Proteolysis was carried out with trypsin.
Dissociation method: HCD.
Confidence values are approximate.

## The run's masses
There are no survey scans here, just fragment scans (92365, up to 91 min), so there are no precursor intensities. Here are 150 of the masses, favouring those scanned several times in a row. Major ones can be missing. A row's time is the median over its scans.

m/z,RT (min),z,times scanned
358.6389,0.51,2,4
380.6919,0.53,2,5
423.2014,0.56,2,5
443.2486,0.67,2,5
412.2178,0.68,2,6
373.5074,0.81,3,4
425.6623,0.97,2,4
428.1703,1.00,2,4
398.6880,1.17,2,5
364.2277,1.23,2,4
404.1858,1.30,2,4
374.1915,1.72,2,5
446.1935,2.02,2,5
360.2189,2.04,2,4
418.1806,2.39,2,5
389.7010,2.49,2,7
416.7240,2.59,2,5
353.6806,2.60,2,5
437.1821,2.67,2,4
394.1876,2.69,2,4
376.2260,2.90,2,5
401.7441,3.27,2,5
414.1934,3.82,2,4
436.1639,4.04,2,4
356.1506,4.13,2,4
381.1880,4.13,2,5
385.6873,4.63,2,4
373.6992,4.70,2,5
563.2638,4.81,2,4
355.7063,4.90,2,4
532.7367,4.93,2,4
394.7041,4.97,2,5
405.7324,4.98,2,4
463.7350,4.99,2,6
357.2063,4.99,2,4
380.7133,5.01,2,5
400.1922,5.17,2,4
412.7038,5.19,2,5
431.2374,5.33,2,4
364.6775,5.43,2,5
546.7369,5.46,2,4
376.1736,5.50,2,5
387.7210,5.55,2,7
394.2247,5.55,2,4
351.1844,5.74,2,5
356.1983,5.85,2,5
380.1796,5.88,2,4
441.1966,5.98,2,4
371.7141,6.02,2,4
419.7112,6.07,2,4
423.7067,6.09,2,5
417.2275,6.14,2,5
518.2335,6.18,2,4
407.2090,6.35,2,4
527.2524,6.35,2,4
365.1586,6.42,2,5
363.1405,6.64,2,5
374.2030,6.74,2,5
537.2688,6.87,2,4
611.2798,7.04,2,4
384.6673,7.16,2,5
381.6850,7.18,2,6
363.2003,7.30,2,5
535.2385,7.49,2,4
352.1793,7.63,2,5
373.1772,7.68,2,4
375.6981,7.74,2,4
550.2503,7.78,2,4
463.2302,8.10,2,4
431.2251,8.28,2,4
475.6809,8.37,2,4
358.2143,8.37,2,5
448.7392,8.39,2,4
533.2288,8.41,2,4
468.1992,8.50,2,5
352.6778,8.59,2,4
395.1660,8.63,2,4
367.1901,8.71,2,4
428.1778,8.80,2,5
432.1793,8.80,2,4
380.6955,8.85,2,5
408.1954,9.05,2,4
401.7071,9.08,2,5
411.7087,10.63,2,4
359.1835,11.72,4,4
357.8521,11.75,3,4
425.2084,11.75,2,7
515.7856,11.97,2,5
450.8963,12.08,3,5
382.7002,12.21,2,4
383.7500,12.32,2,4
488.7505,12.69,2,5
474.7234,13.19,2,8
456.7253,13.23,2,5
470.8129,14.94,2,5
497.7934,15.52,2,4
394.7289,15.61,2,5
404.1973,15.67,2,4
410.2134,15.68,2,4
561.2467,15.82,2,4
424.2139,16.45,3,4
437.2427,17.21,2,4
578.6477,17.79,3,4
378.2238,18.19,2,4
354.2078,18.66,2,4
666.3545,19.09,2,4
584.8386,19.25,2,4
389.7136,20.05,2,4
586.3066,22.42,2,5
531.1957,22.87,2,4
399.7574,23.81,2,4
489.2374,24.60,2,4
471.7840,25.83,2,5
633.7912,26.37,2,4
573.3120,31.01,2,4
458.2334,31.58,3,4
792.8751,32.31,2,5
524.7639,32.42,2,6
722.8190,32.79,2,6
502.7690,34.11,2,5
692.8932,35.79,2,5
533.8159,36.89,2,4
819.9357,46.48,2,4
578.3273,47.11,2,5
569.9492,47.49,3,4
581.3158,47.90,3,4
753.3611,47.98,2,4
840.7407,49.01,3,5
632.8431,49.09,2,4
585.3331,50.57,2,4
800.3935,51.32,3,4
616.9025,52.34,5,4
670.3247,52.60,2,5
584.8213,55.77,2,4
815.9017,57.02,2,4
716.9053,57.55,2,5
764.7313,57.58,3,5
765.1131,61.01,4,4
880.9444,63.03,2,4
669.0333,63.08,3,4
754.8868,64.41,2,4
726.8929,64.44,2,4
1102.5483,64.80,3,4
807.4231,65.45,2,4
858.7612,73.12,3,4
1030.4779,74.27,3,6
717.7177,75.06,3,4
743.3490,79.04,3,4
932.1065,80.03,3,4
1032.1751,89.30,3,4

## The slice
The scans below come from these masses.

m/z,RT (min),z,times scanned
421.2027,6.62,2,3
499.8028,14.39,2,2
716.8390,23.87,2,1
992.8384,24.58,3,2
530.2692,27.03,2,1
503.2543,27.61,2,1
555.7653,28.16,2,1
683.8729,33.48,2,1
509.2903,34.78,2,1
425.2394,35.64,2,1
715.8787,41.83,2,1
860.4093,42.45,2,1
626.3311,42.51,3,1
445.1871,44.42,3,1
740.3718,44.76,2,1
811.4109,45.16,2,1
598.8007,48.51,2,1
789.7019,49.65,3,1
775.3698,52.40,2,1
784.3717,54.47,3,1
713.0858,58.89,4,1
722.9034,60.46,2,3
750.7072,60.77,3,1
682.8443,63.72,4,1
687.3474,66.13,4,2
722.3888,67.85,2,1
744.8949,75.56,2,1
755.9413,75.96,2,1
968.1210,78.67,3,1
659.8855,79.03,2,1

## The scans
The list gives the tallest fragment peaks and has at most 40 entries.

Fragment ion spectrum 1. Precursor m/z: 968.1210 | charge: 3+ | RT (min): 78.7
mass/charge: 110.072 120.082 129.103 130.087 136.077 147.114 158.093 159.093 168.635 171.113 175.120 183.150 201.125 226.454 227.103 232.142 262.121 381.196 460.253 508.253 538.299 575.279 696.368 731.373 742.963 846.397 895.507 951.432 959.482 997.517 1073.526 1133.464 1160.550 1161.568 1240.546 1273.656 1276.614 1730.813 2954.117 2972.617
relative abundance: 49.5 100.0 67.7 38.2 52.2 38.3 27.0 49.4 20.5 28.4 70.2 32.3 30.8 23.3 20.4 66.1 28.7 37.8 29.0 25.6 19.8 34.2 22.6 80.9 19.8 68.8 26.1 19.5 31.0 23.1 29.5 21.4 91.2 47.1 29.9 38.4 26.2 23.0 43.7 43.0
Annotated peaks: y1+ at 175.12, y2+ at 232.14, y4+ at 460.25, y5+ at 575.28, y7+ at 731.37, y8+ at 846.40, y9+ at 959.48, y10+ at 1073.53, y11+ at 1160.55, y12+ at 1273.66, b3+ at 262.12, b5+ at 508.25, y1-NH3+ at 158.09, internal VT at 201.13, imm. F at 120.08, imm. Y at 136.08
Possible peptides:
#1 GFGFVTYGSADEVNNAISNLDGVDLDGR [probable]

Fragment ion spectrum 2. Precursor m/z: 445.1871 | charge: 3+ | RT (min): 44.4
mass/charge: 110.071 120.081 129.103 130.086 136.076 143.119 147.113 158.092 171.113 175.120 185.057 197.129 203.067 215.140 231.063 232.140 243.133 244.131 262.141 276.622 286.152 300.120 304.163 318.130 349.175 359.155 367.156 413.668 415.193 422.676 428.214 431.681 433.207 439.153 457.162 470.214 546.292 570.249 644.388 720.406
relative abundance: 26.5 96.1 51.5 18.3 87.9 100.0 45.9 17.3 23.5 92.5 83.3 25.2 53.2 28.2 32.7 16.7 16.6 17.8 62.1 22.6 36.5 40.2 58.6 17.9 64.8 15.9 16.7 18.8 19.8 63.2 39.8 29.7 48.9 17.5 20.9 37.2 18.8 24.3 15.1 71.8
Annotated peaks: none made
Possible peptides: not identified

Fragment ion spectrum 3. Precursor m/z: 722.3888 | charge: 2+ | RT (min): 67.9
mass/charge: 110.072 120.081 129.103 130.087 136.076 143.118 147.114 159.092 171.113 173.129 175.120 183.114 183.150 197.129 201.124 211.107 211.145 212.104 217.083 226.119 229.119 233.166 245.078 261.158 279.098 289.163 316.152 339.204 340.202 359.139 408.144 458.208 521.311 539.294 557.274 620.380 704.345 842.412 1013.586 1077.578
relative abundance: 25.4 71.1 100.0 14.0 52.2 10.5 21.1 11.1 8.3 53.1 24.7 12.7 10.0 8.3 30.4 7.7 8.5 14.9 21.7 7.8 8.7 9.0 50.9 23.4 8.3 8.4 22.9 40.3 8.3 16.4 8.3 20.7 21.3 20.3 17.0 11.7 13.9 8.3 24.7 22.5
Annotated peaks: y1+ at 147.11, y2+ at 261.16, y4+ at 521.31, y5+ at 620.38, y9+ at 1077.58, y9++ at 539.29, b2+ at 211.11, y1-H2O+ at 129.10, y1-NH3+ at 130.09, y9-CH4SO+ at 1013.59, a2+ at 183.11, internal PNM[Oxidation] at 359.14, internal VPNM[Oxidation] at 458.21, internal PNM[Oxidation]VV at 557.27, internal PNM[Oxidation]VVF at 704.35, imm. F at 120.08
Possible peptides:
#1 [Gln->pyro-Glu]-QVGVPNM[Oxidation]VVFLNK [secure]

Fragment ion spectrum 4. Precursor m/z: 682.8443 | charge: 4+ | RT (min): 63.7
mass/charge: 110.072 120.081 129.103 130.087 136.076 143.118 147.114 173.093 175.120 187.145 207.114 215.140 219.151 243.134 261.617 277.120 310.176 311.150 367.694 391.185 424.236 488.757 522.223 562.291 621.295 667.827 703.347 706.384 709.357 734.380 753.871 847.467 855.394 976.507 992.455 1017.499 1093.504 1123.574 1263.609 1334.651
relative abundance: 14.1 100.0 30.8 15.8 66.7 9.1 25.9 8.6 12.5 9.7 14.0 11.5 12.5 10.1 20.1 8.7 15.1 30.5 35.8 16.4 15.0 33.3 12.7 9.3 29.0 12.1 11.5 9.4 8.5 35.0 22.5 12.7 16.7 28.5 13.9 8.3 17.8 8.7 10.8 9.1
Annotated peaks: y1+ at 147.11, y2+ at 310.18, y7+ at 855.39, y8+ at 992.46, y9+ at 1093.50, y11+ at 1263.61, y12+ at 1334.65, y12++ at 667.83, y13++ at 703.35, y14++ at 753.87, b3+ at 391.19, b4+ at 522.22, b4++ at 261.62, b5+ at 621.30, b5++ at 311.15, b6+ at 734.38, b6++ at 367.69, b7+ at 847.47, b7++ at 424.24, b8+ at 976.51, b8++ at 488.76, b9+ at 1123.57, b9++ at 562.29, y1-H2O+ at 129.10, y1-NH3+ at 130.09, a6+ at 706.38, internal TA at 173.09, internal IT-CO at 187.15, internal IT at 215.14, internal LE at 243.13, internal EF at 277.12, imm. H at 110.07, imm. F at 120.08, imm. Y at 136.08
Possible peptides:
#1 RD[Dehydrated]HMVLLEFVTAAGITHGMDELYK [probable]

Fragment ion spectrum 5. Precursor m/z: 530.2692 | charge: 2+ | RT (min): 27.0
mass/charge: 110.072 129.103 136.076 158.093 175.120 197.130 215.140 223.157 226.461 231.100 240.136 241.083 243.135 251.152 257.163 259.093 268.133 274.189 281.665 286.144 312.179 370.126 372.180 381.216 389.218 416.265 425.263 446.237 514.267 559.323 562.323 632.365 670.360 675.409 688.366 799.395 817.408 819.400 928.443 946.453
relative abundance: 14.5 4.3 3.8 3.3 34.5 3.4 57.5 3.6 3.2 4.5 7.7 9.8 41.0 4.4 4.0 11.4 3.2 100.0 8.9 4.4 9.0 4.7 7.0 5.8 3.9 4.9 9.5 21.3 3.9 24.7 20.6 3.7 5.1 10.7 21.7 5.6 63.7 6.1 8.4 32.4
Annotated peaks: y1+ at 175.12, y2+ at 274.19, y3+ at 389.22, y4+ at 446.24, y5+ at 559.32, y6+ at 688.37, y7+ at 817.41, y8+ at 946.45, b2+ at 243.14, b3+ at 372.18, y1-NH3+ at 158.09, y2-NH3+ at 257.16, y6-H2O+ at 670.36, y7-H2O+ at 799.40, y8-H2O+ at 928.44, a2+ at 215.14, internal EE-CO at 231.10, internal EE-H2O at 241.08, internal EE at 259.09
Possible peptides:
#1 IEEELGDVR [secure]

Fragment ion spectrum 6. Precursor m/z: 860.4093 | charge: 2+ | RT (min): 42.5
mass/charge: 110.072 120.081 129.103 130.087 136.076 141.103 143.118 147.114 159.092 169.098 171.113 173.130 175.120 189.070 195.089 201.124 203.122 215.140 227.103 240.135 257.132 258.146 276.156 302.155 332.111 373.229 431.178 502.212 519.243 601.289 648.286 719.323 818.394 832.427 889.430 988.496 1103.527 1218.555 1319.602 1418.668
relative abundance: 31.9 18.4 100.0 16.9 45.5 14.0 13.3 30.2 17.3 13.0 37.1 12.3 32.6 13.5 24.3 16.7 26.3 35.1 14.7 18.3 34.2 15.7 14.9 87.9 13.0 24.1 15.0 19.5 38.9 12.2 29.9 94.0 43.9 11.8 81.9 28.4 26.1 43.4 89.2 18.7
Annotated peaks: y1+ at 147.11, y2+ at 276.16, y4+ at 519.24, y5+ at 648.29, y6+ at 719.32, y7+ at 818.39, y9+ at 988.50, y10+ at 1103.53, y11+ at 1218.56, y12+ at 1319.60, y13+ at 1418.67, b2+ at 171.11, b3+ at 302.16, y1-H2O+ at 129.10, y1-NH3+ at 130.09, y2-H2O+ at 258.15, y4-NH3+ at 502.21, a2+ at 143.12, internal VT-CO at 173.13, internal GM at 189.07, internal VT at 201.12, internal TDD at 332.11, internal VTDD at 431.18
Possible peptides:
#1 LGMVTDDAVVAENEEK [secure]

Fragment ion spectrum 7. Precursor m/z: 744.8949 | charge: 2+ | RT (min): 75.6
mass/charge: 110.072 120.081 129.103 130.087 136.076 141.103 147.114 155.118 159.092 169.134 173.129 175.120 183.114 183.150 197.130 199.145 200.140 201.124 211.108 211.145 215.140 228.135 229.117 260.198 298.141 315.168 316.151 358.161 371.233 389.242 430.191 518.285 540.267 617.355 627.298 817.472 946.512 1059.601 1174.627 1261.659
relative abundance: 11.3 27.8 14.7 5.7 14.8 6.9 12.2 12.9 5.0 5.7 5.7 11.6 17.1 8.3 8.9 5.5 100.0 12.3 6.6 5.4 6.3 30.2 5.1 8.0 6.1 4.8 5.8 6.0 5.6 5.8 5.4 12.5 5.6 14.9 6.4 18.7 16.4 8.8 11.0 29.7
Annotated peaks: none made
Possible peptides: none found

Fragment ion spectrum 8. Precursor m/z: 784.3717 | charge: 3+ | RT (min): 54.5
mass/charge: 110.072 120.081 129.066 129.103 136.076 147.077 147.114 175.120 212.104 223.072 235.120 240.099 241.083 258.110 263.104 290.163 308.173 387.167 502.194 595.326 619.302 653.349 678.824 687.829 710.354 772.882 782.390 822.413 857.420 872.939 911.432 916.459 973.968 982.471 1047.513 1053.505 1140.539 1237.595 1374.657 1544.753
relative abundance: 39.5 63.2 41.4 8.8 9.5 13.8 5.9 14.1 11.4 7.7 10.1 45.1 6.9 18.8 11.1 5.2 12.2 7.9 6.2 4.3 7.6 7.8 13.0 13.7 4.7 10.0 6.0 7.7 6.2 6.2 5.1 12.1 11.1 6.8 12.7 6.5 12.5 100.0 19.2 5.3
Annotated peaks: y1+ at 175.12, y5+ at 653.35, y6+ at 782.39, y7+ at 911.43, y8+ at 982.47, y9+ at 1053.51, y10+ at 1140.54, y11+ at 1237.60, y11++ at 619.30, y12+ at 1374.66, y12++ at 687.83, y14+ at 1544.75, y14++ at 772.88, y15++ at 822.41, y16++ at 872.94, y17++ at 916.46, y18++ at 973.97, y19++ at 1047.51, b2+ at 258.11, y12-H2O++ at 678.82, b2-H2O+ at 240.10, b2-NH3+ at 241.08, b3-H2O+ at 387.17, b4-H2O+ at 502.19, internal HP at 235.12, internal FD at 263.10, internal GIH at 308.17, imm. H at 110.07, imm. F at 120.08
Possible peptides:
#1 EQFDSTVGIHPSAAEEFVTMR [secure]

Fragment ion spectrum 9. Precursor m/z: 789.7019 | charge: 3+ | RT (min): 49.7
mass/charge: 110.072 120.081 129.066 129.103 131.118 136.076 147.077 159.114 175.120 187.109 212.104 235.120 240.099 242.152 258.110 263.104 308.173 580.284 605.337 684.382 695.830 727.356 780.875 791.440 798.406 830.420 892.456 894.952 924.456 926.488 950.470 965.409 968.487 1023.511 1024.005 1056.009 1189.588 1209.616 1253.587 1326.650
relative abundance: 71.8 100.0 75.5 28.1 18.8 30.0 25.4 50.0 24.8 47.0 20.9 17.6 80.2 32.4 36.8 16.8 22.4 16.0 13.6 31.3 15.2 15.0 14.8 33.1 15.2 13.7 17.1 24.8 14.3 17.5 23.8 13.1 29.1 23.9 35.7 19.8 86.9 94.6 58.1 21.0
Relative to scan 8, the neutral mass is about 15.99 Da heavier. Recurring here: that scan's b2+ and y1+. Shifted by that mass, divided by the ion's charge: that scan's y11+ to 1253.59, y12++ to 695.83, y14++ to 780.88, y15++ to 830.42, y17++ to 924.46.
Annotated peaks: y1+ at 175.12, y3++ at 212.10, y11+ at 1253.59, y12++ at 695.83, y14++ at 780.88, y15++ at 830.42, y17++ at 924.46, b2+ at 258.11, y11-CH4SO+ at 1189.59, y12-CH4SO+ at 1326.65, y17-CH4SO++ at 892.46, b2-H2O+ at 240.10, internal GIH at 308.17, imm. H at 110.07, imm. F at 120.08
Possible peptides:
#1 EQFDSTVGIHPSAAEEFVTM[Oxidation]R [probable]

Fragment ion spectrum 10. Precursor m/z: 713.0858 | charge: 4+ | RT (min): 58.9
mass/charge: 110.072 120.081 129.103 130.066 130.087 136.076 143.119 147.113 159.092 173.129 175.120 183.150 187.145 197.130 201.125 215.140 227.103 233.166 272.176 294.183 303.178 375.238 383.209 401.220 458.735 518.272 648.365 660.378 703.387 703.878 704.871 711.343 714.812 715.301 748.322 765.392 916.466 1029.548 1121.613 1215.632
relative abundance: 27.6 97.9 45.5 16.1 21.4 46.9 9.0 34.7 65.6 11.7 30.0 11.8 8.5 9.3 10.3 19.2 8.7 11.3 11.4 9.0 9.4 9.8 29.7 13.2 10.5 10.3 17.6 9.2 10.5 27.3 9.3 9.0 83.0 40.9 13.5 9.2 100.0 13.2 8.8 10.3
Annotated peaks: y1+ at 175.12, y5+ at 518.27, y7+ at 748.32, imm. H at 110.07, imm. F at 120.08
Possible peptides:
#1 TMGHNFIAPEHMAFGLFTVDDGNATR [outside chance]

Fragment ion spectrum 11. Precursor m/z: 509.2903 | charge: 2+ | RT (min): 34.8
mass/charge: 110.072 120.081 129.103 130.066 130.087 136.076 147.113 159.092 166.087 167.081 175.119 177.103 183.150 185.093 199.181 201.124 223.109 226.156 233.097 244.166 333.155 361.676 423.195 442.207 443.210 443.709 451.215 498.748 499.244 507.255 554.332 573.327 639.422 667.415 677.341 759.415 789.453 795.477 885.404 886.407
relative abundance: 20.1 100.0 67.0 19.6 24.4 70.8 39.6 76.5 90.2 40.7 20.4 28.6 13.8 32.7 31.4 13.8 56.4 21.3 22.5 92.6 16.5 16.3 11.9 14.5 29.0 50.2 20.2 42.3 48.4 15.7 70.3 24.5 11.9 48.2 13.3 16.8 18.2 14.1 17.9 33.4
Annotated peaks: y1+ at 166.09, y2+ at 223.11, b2+ at 226.16, b6+ at 554.33, b7+ at 667.42, b8+ at 795.48, y3-H2O+ at 333.16, a7+ at 639.42, imm. F at 120.08
Possible peptides:
#1 KPSVAAIQGF [secure]

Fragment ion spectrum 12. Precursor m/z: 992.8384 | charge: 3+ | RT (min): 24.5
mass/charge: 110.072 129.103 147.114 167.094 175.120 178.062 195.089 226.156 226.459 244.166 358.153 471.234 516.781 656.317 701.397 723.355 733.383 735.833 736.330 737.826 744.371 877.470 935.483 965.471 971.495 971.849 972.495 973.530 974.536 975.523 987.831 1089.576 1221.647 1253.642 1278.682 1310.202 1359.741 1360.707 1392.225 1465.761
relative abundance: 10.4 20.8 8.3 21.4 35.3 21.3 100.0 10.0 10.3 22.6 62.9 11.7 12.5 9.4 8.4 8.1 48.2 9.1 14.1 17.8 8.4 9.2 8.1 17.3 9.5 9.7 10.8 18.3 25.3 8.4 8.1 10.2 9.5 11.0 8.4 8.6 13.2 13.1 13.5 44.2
Annotated peaks: none made
Possible peptides: unknown

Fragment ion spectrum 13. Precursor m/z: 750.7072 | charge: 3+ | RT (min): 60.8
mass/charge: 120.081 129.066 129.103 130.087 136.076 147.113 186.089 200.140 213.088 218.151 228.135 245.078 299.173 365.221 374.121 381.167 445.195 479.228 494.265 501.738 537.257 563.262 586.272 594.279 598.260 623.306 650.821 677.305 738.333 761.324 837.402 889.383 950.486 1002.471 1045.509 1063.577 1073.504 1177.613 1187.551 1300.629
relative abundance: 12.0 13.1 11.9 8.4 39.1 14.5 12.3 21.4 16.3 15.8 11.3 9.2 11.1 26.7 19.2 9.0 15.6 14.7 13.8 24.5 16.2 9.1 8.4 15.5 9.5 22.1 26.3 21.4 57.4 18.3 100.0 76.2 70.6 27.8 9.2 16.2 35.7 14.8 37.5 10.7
Annotated peaks: y1+ at 147.11, y2+ at 218.15, y3+ at 365.22, y4+ at 494.27, y5+ at 623.31, y6+ at 738.33, y7+ at 837.40, y8+ at 950.49, y9+ at 1063.58, y10+ at 1177.61, b2+ at 129.07, b5+ at 563.26, b6+ at 677.31, b8+ at 889.38, b8++ at 445.20, b9+ at 1002.47, b9++ at 501.74, b10+ at 1073.50, b10++ at 537.26, b11+ at 1187.55, b11++ at 594.28, b12+ at 1300.63, b12++ at 650.82, y1-H2O+ at 129.10, y1-NH3+ at 130.09, y2-H2O+ at 200.14, a10+ at 1045.51, internal AN at 186.09, internal PD at 213.09, internal NL at 228.14, internal DE at 245.08, internal LAN at 299.17, internal DEE at 374.12, imm. F at 120.08, imm. Y at 136.08
Possible peptides:
#1 GAYDRNPDLANLLVDEEFAK [secure]

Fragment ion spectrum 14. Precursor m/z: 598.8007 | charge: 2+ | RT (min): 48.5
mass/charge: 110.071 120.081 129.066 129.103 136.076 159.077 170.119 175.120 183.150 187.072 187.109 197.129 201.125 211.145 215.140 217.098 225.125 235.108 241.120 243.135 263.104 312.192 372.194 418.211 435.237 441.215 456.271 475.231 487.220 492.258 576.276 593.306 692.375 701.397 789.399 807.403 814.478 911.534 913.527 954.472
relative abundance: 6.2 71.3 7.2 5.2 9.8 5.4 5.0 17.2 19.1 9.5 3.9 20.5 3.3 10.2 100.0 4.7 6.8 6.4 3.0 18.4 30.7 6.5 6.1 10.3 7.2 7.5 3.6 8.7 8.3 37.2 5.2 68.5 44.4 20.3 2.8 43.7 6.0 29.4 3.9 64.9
Annotated peaks: y1+ at 175.12, y3+ at 435.24, y4+ at 492.26, y5+ at 593.31, y6+ at 692.38, y7+ at 807.40, y8+ at 954.47, b2+ at 243.14, y3-NH3+ at 418.21, y4-NH3+ at 475.23, y5-NH3+ at 576.28, y7-H2O+ at 789.40, b2-H2O+ at 225.13, b3-H2O+ at 372.19, b4-H2O+ at 487.22, a2+ at 215.14, internal TG at 159.08, internal VT at 201.13, internal FD-CO at 235.11, internal FD at 263.10, imm. F at 120.08, imm. Y at 136.08
Possible peptides:
#1 EIFDVTGPYR [secure]

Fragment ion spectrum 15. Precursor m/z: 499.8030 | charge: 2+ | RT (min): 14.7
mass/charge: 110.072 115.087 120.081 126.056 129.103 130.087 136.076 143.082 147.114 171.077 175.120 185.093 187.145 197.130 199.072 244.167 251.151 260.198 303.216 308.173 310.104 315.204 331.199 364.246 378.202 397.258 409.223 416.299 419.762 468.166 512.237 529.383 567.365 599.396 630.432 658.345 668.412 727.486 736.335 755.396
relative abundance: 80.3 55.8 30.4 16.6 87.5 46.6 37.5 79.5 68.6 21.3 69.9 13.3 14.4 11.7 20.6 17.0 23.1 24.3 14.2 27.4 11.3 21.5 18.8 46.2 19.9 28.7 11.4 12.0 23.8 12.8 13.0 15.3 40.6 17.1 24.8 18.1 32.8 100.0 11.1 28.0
Annotated peaks: y1+ at 147.11, y2+ at 303.22, y3+ at 416.30, y4+ at 529.38, y5+ at 630.43, y6+ at 727.49, y6++ at 364.25, b2+ at 143.08, y1-H2O+ at 129.10, y1-NH3+ at 130.09, y7-H2O++ at 419.76, a2+ at 115.09
Possible peptides:
#1 AAEPTLIRK [secure]

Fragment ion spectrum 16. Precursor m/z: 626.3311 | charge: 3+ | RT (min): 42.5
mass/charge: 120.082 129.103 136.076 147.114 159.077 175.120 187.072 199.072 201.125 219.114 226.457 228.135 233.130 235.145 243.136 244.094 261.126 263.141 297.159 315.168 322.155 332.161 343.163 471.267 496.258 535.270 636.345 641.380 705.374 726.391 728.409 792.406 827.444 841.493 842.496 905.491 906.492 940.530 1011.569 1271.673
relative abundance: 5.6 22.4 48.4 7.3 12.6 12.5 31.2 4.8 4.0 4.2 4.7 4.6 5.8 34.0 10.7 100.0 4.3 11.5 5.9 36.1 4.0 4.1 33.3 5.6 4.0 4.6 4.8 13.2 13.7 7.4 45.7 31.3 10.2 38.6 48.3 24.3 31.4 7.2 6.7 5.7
Annotated peaks: y1+ at 147.11, y7+ at 726.39, y8+ at 827.44, y9+ at 940.53, y10+ at 1011.57, y12+ at 1271.67, y12++ at 636.35, b2+ at 263.14, y1-H2O+ at 129.10, y2-NH3+ at 201.13, a2+ at 235.15, internal PYA at 332.16, imm. Y at 136.08
Possible peptides:
#1 YVLETPYALTGSHNLAK [probable]

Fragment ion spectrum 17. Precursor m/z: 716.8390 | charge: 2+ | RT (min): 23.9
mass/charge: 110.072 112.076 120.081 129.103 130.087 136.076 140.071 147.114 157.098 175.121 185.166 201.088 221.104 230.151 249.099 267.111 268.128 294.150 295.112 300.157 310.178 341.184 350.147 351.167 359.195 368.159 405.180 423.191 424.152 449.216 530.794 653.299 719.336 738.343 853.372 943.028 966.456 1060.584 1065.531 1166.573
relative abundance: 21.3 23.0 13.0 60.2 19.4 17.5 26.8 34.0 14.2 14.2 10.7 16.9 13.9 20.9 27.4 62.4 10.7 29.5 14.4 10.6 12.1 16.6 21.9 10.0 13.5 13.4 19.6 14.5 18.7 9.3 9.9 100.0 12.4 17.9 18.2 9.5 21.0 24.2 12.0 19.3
Annotated peaks: y1+ at 147.11, y7+ at 738.34, y8+ at 853.37, y9+ at 966.46, y10+ at 1065.53, y11+ at 1166.57, b2+ at 267.11, b3+ at 368.16, y1-H2O+ at 129.10, y1-NH3+ at 130.09, b2-H2O+ at 249.10, b3-H2O+ at 350.15, b4-H2O+ at 449.22, imm. H at 110.07, imm. F at 120.08
Possible peptides:
#1 EHTVLDGSGNEFK [secure]

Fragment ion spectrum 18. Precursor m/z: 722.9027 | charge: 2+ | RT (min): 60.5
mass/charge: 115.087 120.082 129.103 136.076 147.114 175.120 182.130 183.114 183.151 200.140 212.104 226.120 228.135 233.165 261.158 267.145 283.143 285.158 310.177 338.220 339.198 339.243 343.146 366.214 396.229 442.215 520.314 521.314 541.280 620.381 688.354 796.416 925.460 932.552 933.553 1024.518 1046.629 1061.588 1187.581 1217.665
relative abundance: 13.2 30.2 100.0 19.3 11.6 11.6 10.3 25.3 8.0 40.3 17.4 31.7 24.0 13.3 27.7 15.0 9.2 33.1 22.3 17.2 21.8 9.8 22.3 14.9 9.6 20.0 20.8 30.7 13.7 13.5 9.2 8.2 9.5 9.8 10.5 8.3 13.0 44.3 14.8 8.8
Against scan 3, this peptide measures about 1.03 Da heavier. Recurring here: that scan's y1+, y2+, y4+ and y5+.
Annotated peaks: y1+ at 147.11, y2+ at 261.16, y4+ at 521.31, y5+ at 620.38, y9+ at 1061.59, b2+ at 228.14, b3+ at 285.16, y1-H2O+ at 129.10, b3-H2O+ at 267.15, b4-H2O+ at 366.21, a2+ at 200.14, internal PNM at 343.15, internal VPNM at 442.22, internal PNMVV at 541.28, internal PNMVVF at 688.35, imm. F at 120.08
Possible peptides:
#1 QVGVPNMVVFLNK [secure]

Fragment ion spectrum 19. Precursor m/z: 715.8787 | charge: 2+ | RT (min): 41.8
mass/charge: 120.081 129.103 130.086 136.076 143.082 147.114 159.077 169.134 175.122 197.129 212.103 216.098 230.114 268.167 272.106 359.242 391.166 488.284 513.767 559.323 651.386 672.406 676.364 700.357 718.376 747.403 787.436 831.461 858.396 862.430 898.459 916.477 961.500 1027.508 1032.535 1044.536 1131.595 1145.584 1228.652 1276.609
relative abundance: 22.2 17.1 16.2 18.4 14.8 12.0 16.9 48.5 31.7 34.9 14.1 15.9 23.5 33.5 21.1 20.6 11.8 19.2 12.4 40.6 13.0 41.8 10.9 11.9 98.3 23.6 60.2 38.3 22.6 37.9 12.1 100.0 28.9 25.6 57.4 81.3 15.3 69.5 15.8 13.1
Annotated peaks: y1+ at 175.12, y6+ at 676.36, y7+ at 747.40, y8+ at 862.43, y9+ at 961.50, y10+ at 1032.54, y11+ at 1131.60, y12+ at 1228.65
Possible peptides:
#1 TTPVAVDAISDSVR [secure]

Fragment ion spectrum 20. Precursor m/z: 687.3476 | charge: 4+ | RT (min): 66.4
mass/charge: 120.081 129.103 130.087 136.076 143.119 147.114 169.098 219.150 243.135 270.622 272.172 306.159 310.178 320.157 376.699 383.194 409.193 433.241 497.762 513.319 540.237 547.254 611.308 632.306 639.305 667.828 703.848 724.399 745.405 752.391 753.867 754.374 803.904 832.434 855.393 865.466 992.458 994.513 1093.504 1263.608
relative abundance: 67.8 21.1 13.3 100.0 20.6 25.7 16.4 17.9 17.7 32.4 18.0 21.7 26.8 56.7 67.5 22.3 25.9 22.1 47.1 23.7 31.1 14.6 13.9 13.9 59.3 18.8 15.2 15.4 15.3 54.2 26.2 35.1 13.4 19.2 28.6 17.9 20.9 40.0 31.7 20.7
Relative to scan 4, the neutral mass is about 18.01 Da heavier. The peaks in common include scan 4's y1+, y2+, y7+, y8+, y9+, y11+, y12++ and y14++. Moved by the same mass, divided by the ion's charge: that scan's b3+ to 409.19, b4+ to 540.24, b4++ to 270.62, b5+ to 639.31, b5++ to 320.16.
Annotated peaks: y1+ at 147.11, y2+ at 310.18, y7+ at 855.39, y8+ at 992.46, y9+ at 1093.50, y9++ at 547.25, y11+ at 1263.61, y11++ at 632.31, y12++ at 667.83, y14++ at 753.87, b3+ at 409.19, b4+ at 540.24, b4++ at 270.62, b5+ at 639.31, b5++ at 320.16, b6+ at 752.39, b6++ at 376.70, b7+ at 865.47, b7++ at 433.24, b8+ at 994.51, b8++ at 497.76, y1-H2O+ at 129.10, y1-NH3+ at 130.09, a5+ at 611.31, a6+ at 724.40, internal LE at 243.14, imm. F at 120.08, imm. Y at 136.08, y14++ 13C at 754.37
Possible peptides:
#1 RDHMVLLEFVTAAGITHGMDELYK [secure]

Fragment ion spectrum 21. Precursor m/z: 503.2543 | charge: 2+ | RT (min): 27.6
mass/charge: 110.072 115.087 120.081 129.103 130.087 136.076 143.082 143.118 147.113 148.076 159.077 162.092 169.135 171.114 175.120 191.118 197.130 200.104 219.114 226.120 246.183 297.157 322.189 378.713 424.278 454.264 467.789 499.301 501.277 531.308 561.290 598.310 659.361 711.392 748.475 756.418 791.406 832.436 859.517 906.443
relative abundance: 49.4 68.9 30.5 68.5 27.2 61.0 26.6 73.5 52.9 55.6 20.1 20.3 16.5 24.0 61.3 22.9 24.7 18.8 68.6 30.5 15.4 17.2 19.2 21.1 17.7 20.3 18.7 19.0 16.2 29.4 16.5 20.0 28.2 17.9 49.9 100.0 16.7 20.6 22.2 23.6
Annotated peaks: y1+ at 175.12, y5+ at 499.30, y7+ at 791.41, y8+ at 906.44, imm. Y at 136.08
Possible peptides:
#1 VDEYGLGPR [probable]

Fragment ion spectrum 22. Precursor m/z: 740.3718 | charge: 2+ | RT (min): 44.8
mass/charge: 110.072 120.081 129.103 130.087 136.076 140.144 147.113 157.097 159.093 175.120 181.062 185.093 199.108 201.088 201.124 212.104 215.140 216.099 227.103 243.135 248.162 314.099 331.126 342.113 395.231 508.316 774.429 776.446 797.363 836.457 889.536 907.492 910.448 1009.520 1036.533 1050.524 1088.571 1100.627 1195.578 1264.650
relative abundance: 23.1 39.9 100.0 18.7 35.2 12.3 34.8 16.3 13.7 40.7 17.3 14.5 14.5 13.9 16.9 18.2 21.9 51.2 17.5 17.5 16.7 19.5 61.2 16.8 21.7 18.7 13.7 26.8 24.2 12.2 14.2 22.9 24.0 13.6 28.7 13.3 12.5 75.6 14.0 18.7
Annotated peaks: y1+ at 147.11, y2+ at 248.16, y3+ at 395.23, y4+ at 508.32, y7+ at 836.46, y8+ at 907.49, y9+ at 1036.53, y11+ at 1264.65, b2+ at 216.10, b3+ at 331.13, y1-H2O+ at 129.10, y1-NH3+ at 130.09, b3-NH3+ at 314.10, imm. F at 120.08
Possible peptides:
#1 SQDIEANDVLFTK [secure]

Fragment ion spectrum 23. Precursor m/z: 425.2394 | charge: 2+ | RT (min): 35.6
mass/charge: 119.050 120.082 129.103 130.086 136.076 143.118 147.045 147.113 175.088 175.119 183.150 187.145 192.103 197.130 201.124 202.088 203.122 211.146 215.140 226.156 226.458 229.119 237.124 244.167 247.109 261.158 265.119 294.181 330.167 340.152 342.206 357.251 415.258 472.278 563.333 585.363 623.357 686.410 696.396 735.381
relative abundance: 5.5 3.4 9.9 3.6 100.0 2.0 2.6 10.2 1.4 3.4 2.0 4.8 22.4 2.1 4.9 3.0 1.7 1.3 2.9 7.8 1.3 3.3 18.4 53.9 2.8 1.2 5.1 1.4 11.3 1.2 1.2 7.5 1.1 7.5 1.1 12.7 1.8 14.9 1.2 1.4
Annotated peaks: y1+ at 147.11, y2+ at 244.17, y3+ at 357.25, y4+ at 472.28, y5+ at 585.36, y6+ at 686.41, b2+ at 265.12, y1-H2O+ at 129.10, y1-NH3+ at 130.09, y2-H2O+ at 226.16, b2-H2O+ at 247.11, a2+ at 237.12, internal LP-CO at 183.15, internal TI-CO at 187.15, internal TI-H2O at 197.13, internal ID-CO at 201.12, internal LP at 211.15, internal TI at 215.14, internal ID at 229.12, internal TID at 330.17, internal IDL at 342.21, imm. Y at 136.08
Possible peptides:
#1 YTIDLPK [secure]

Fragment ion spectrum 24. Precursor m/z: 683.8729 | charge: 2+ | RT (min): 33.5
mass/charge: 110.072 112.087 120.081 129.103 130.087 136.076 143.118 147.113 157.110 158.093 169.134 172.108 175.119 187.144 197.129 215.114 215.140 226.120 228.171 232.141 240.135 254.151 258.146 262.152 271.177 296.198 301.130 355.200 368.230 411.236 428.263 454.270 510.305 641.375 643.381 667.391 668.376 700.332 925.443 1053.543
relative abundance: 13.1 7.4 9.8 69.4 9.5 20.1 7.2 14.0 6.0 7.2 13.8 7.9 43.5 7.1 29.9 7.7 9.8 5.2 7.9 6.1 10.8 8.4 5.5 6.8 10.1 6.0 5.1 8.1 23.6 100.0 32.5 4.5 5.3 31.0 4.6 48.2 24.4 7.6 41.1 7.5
Annotated peaks: y1+ at 147.11, y6+ at 700.33, y8+ at 925.44, y9+ at 1053.54, b2+ at 215.14, y1-H2O+ at 129.10, y1-NH3+ at 130.09, y2-H2O+ at 258.15, b2-H2O+ at 197.13, b3-H2O+ at 296.20, a2+ at 187.14, imm. F at 120.08, imm. Y at 136.08
Possible peptides:
#1 LTVKPQYGFGEK [probable]

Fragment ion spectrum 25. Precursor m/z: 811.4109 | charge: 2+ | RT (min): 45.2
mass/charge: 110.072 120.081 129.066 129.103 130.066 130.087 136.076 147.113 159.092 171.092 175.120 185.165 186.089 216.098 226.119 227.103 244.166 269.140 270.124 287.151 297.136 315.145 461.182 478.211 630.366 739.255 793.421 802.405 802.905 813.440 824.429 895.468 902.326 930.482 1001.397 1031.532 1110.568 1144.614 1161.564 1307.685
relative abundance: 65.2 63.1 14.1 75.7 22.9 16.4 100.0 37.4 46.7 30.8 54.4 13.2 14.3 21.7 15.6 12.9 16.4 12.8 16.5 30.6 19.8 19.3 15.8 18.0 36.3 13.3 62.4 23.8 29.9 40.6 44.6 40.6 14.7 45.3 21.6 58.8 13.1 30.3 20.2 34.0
Annotated peaks: y1+ at 175.12, y6+ at 630.37, y7+ at 793.42, y8+ at 930.48, y9+ at 1031.53, y10+ at 1144.61, y11+ at 1307.69, b2+ at 315.15, b3+ at 478.21, b2-H2O+ at 297.14, b3-NH3+ at 461.18, a2+ at 287.15, p-H2O++ at 802.41, p-NH3++ at 802.91, imm. H at 110.07, imm. Y at 136.08, imm. W at 159.09
Possible peptides:
#1 QWYLTHYGVEIGR [secure]

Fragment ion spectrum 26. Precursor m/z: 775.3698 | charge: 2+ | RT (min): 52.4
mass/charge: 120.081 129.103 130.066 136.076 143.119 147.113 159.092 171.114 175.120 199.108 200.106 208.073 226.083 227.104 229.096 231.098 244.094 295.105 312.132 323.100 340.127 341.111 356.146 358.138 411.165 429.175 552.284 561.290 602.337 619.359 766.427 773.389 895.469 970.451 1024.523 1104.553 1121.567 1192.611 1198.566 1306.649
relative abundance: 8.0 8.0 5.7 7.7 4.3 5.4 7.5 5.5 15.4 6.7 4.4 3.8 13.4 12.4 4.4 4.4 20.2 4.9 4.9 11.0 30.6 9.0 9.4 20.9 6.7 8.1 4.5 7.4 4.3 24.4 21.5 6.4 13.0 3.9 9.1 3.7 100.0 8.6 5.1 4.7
Annotated peaks: y1+ at 175.12, y5+ at 619.36, y6+ at 766.43, y7+ at 895.47, y8+ at 1024.52, y9+ at 1121.57, y9++ at 561.29, y10+ at 1192.61, y11+ at 1306.65, b2+ at 244.09, b3+ at 358.14, b4+ at 429.18, y5-NH3+ at 602.34, y9-H2O++ at 552.28, b2-H2O+ at 226.08, b3-H2O+ at 340.13, b3-NH3+ at 341.11, b4-H2O+ at 411.17, internal PE-CO at 199.11, internal PE at 227.10, internal NN at 229.10, internal PEE at 356.15, imm. F at 120.08
Possible peptides:
#1 ENNAPEEFPSFIR [secure]

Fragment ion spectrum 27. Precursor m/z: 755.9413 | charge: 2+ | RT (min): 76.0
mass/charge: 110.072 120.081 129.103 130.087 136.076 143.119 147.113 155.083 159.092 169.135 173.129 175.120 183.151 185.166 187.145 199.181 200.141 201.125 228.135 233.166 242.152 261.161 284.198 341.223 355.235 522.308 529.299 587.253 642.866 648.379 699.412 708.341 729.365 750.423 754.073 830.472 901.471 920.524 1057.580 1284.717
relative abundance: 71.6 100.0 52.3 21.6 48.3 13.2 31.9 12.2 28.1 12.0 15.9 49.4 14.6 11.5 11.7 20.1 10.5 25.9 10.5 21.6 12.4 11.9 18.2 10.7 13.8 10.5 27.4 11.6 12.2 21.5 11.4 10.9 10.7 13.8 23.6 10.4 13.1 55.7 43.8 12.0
Annotated peaks: y1+ at 175.12, y4+ at 522.31, y6+ at 750.42, y8+ at 920.52, y9+ at 1057.58, y9++ at 529.30, y12+ at 1284.72, y12++ at 642.87, y13++ at 699.41, b3+ at 284.20, b4+ at 355.24, b7+ at 648.38, a2+ at 199.18, internal SL-CO at 173.13, internal SL at 201.13, internal GAV at 228.14, internal LF-CO at 233.17, internal LGA at 242.15, internal LF at 261.16, internal LGAV at 341.22, imm. H at 110.07, imm. F at 120.08
Possible peptides:
#1 LLGAVHGIVESLFR [secure]

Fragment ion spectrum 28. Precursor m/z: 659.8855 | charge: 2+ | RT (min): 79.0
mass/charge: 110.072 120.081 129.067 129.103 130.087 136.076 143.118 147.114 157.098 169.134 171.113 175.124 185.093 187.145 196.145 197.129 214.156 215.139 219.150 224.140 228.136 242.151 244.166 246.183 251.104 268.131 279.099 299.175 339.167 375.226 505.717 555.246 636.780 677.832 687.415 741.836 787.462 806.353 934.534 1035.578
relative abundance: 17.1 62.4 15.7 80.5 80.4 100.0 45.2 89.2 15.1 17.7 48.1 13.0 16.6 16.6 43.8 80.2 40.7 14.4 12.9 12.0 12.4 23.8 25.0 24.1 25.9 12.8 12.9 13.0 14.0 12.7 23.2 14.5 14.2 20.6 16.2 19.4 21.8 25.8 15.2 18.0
Annotated peaks: y1+ at 147.11, y3+ at 375.23, y7+ at 787.46, y8+ at 934.53, y9+ at 1035.58, b2+ at 171.11, y1-H2O+ at 129.10, y1-NH3+ at 130.09, a2+ at 143.12, imm. F at 120.08
Possible peptides:
#1 AVITFLDAILDK [secure]

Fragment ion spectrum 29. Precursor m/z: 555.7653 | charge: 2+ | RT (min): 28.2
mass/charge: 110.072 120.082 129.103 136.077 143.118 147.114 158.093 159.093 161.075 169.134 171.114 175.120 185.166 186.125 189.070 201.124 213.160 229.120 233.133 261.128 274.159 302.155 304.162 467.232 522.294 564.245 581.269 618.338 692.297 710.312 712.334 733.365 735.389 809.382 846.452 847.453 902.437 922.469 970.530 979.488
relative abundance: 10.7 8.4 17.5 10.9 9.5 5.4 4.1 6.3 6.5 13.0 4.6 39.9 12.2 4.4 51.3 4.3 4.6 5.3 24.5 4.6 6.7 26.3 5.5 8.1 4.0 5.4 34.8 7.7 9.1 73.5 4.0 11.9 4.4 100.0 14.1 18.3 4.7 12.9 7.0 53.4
Annotated peaks: y1+ at 175.12, y2+ at 304.16, y3+ at 467.23, y4+ at 581.27, y5+ at 710.31, y6+ at 809.38, y7+ at 922.47, y8+ at 979.49, b2+ at 189.07, b3+ at 302.16, y1-NH3+ at 158.09, y4-NH3+ at 564.25, y5-H2O+ at 692.30, a2+ at 161.08, a3+ at 274.16, internal GI-CO at 143.12, internal GI at 171.11, internal IV-CO at 185.17, internal VE-CO at 201.12, internal IV at 213.16, internal VE at 229.12, imm. Y at 136.08
Possible peptides:
#1 MGIVENYER [secure]

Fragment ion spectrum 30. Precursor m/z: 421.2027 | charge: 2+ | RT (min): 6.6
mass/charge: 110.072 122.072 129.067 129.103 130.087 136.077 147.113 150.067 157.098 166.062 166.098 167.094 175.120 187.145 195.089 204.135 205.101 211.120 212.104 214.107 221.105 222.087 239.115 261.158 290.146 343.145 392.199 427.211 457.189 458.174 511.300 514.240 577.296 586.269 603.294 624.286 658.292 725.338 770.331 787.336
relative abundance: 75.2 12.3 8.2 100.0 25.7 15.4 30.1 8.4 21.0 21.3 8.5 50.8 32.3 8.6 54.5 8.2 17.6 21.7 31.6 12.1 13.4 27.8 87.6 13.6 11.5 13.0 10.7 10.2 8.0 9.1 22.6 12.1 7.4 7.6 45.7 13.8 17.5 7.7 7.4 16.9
Annotated peaks: y1+ at 147.11, y2+ at 261.16, y3+ at 392.20, y5+ at 603.29, b2+ at 239.12, y1-H2O+ at 129.10, y1-NH3+ at 130.09, y5-NH3+ at 586.27, b2-H2O+ at 221.11, a2+ at 211.12, internal PNM at 343.15, internal PNMN at 457.19, imm. H at 110.07
Possible peptides:
#1 THPNMNK [favoured]

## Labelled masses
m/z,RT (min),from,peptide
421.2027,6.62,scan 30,THPNMNK (uncertain)
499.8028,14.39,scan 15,AAEPTLIRK
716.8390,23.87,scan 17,EHTVLDGSGNEFK
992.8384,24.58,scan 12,not assigned
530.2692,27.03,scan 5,IEEELGDVR
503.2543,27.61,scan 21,VDEYGLGPR
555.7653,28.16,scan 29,MGIVENYER
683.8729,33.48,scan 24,LTVKPQYGFGEK
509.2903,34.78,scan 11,KPSVAAIQGF
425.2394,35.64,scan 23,YTIDLPK
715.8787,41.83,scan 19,TTPVAVDAISDSVR
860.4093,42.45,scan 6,LGMVTDDAVVAENEEK
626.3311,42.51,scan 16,YVLETPYALTGSHNLAK
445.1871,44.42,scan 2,not assigned
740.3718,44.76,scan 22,SQDIEANDVLFTK
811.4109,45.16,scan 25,QWYLTHYGVEIGR
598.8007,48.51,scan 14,EIFDVTGPYR
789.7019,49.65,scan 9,EQFDSTVGIHPSAAEEFVTM[Oxidation]R
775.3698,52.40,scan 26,ENNAPEEFPSFIR
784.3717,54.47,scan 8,EQFDSTVGIHPSAAEEFVTMR
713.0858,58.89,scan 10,TMGHNFIAPEHMAFGLFTVDDGNATR (only a guess)
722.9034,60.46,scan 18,QVGVPNMVVFLNK
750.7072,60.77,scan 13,GAYDRNPDLANLLVDEEFAK
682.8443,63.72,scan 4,RD[Dehydrated]HMVLLEFVTAAGITHGMDELYK
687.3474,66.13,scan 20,RDHMVLLEFVTAAGITHGMDELYK
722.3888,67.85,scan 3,[Gln->pyro-Glu]-QVGVPNM[Oxidation]VVFLNK
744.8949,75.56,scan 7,not assigned
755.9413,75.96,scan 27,LLGAVHGIVESLFR
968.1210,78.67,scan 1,GFGFVTYGSADEVNNAISNLDGVDLDGR
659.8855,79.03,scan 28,AVITFLDAILDK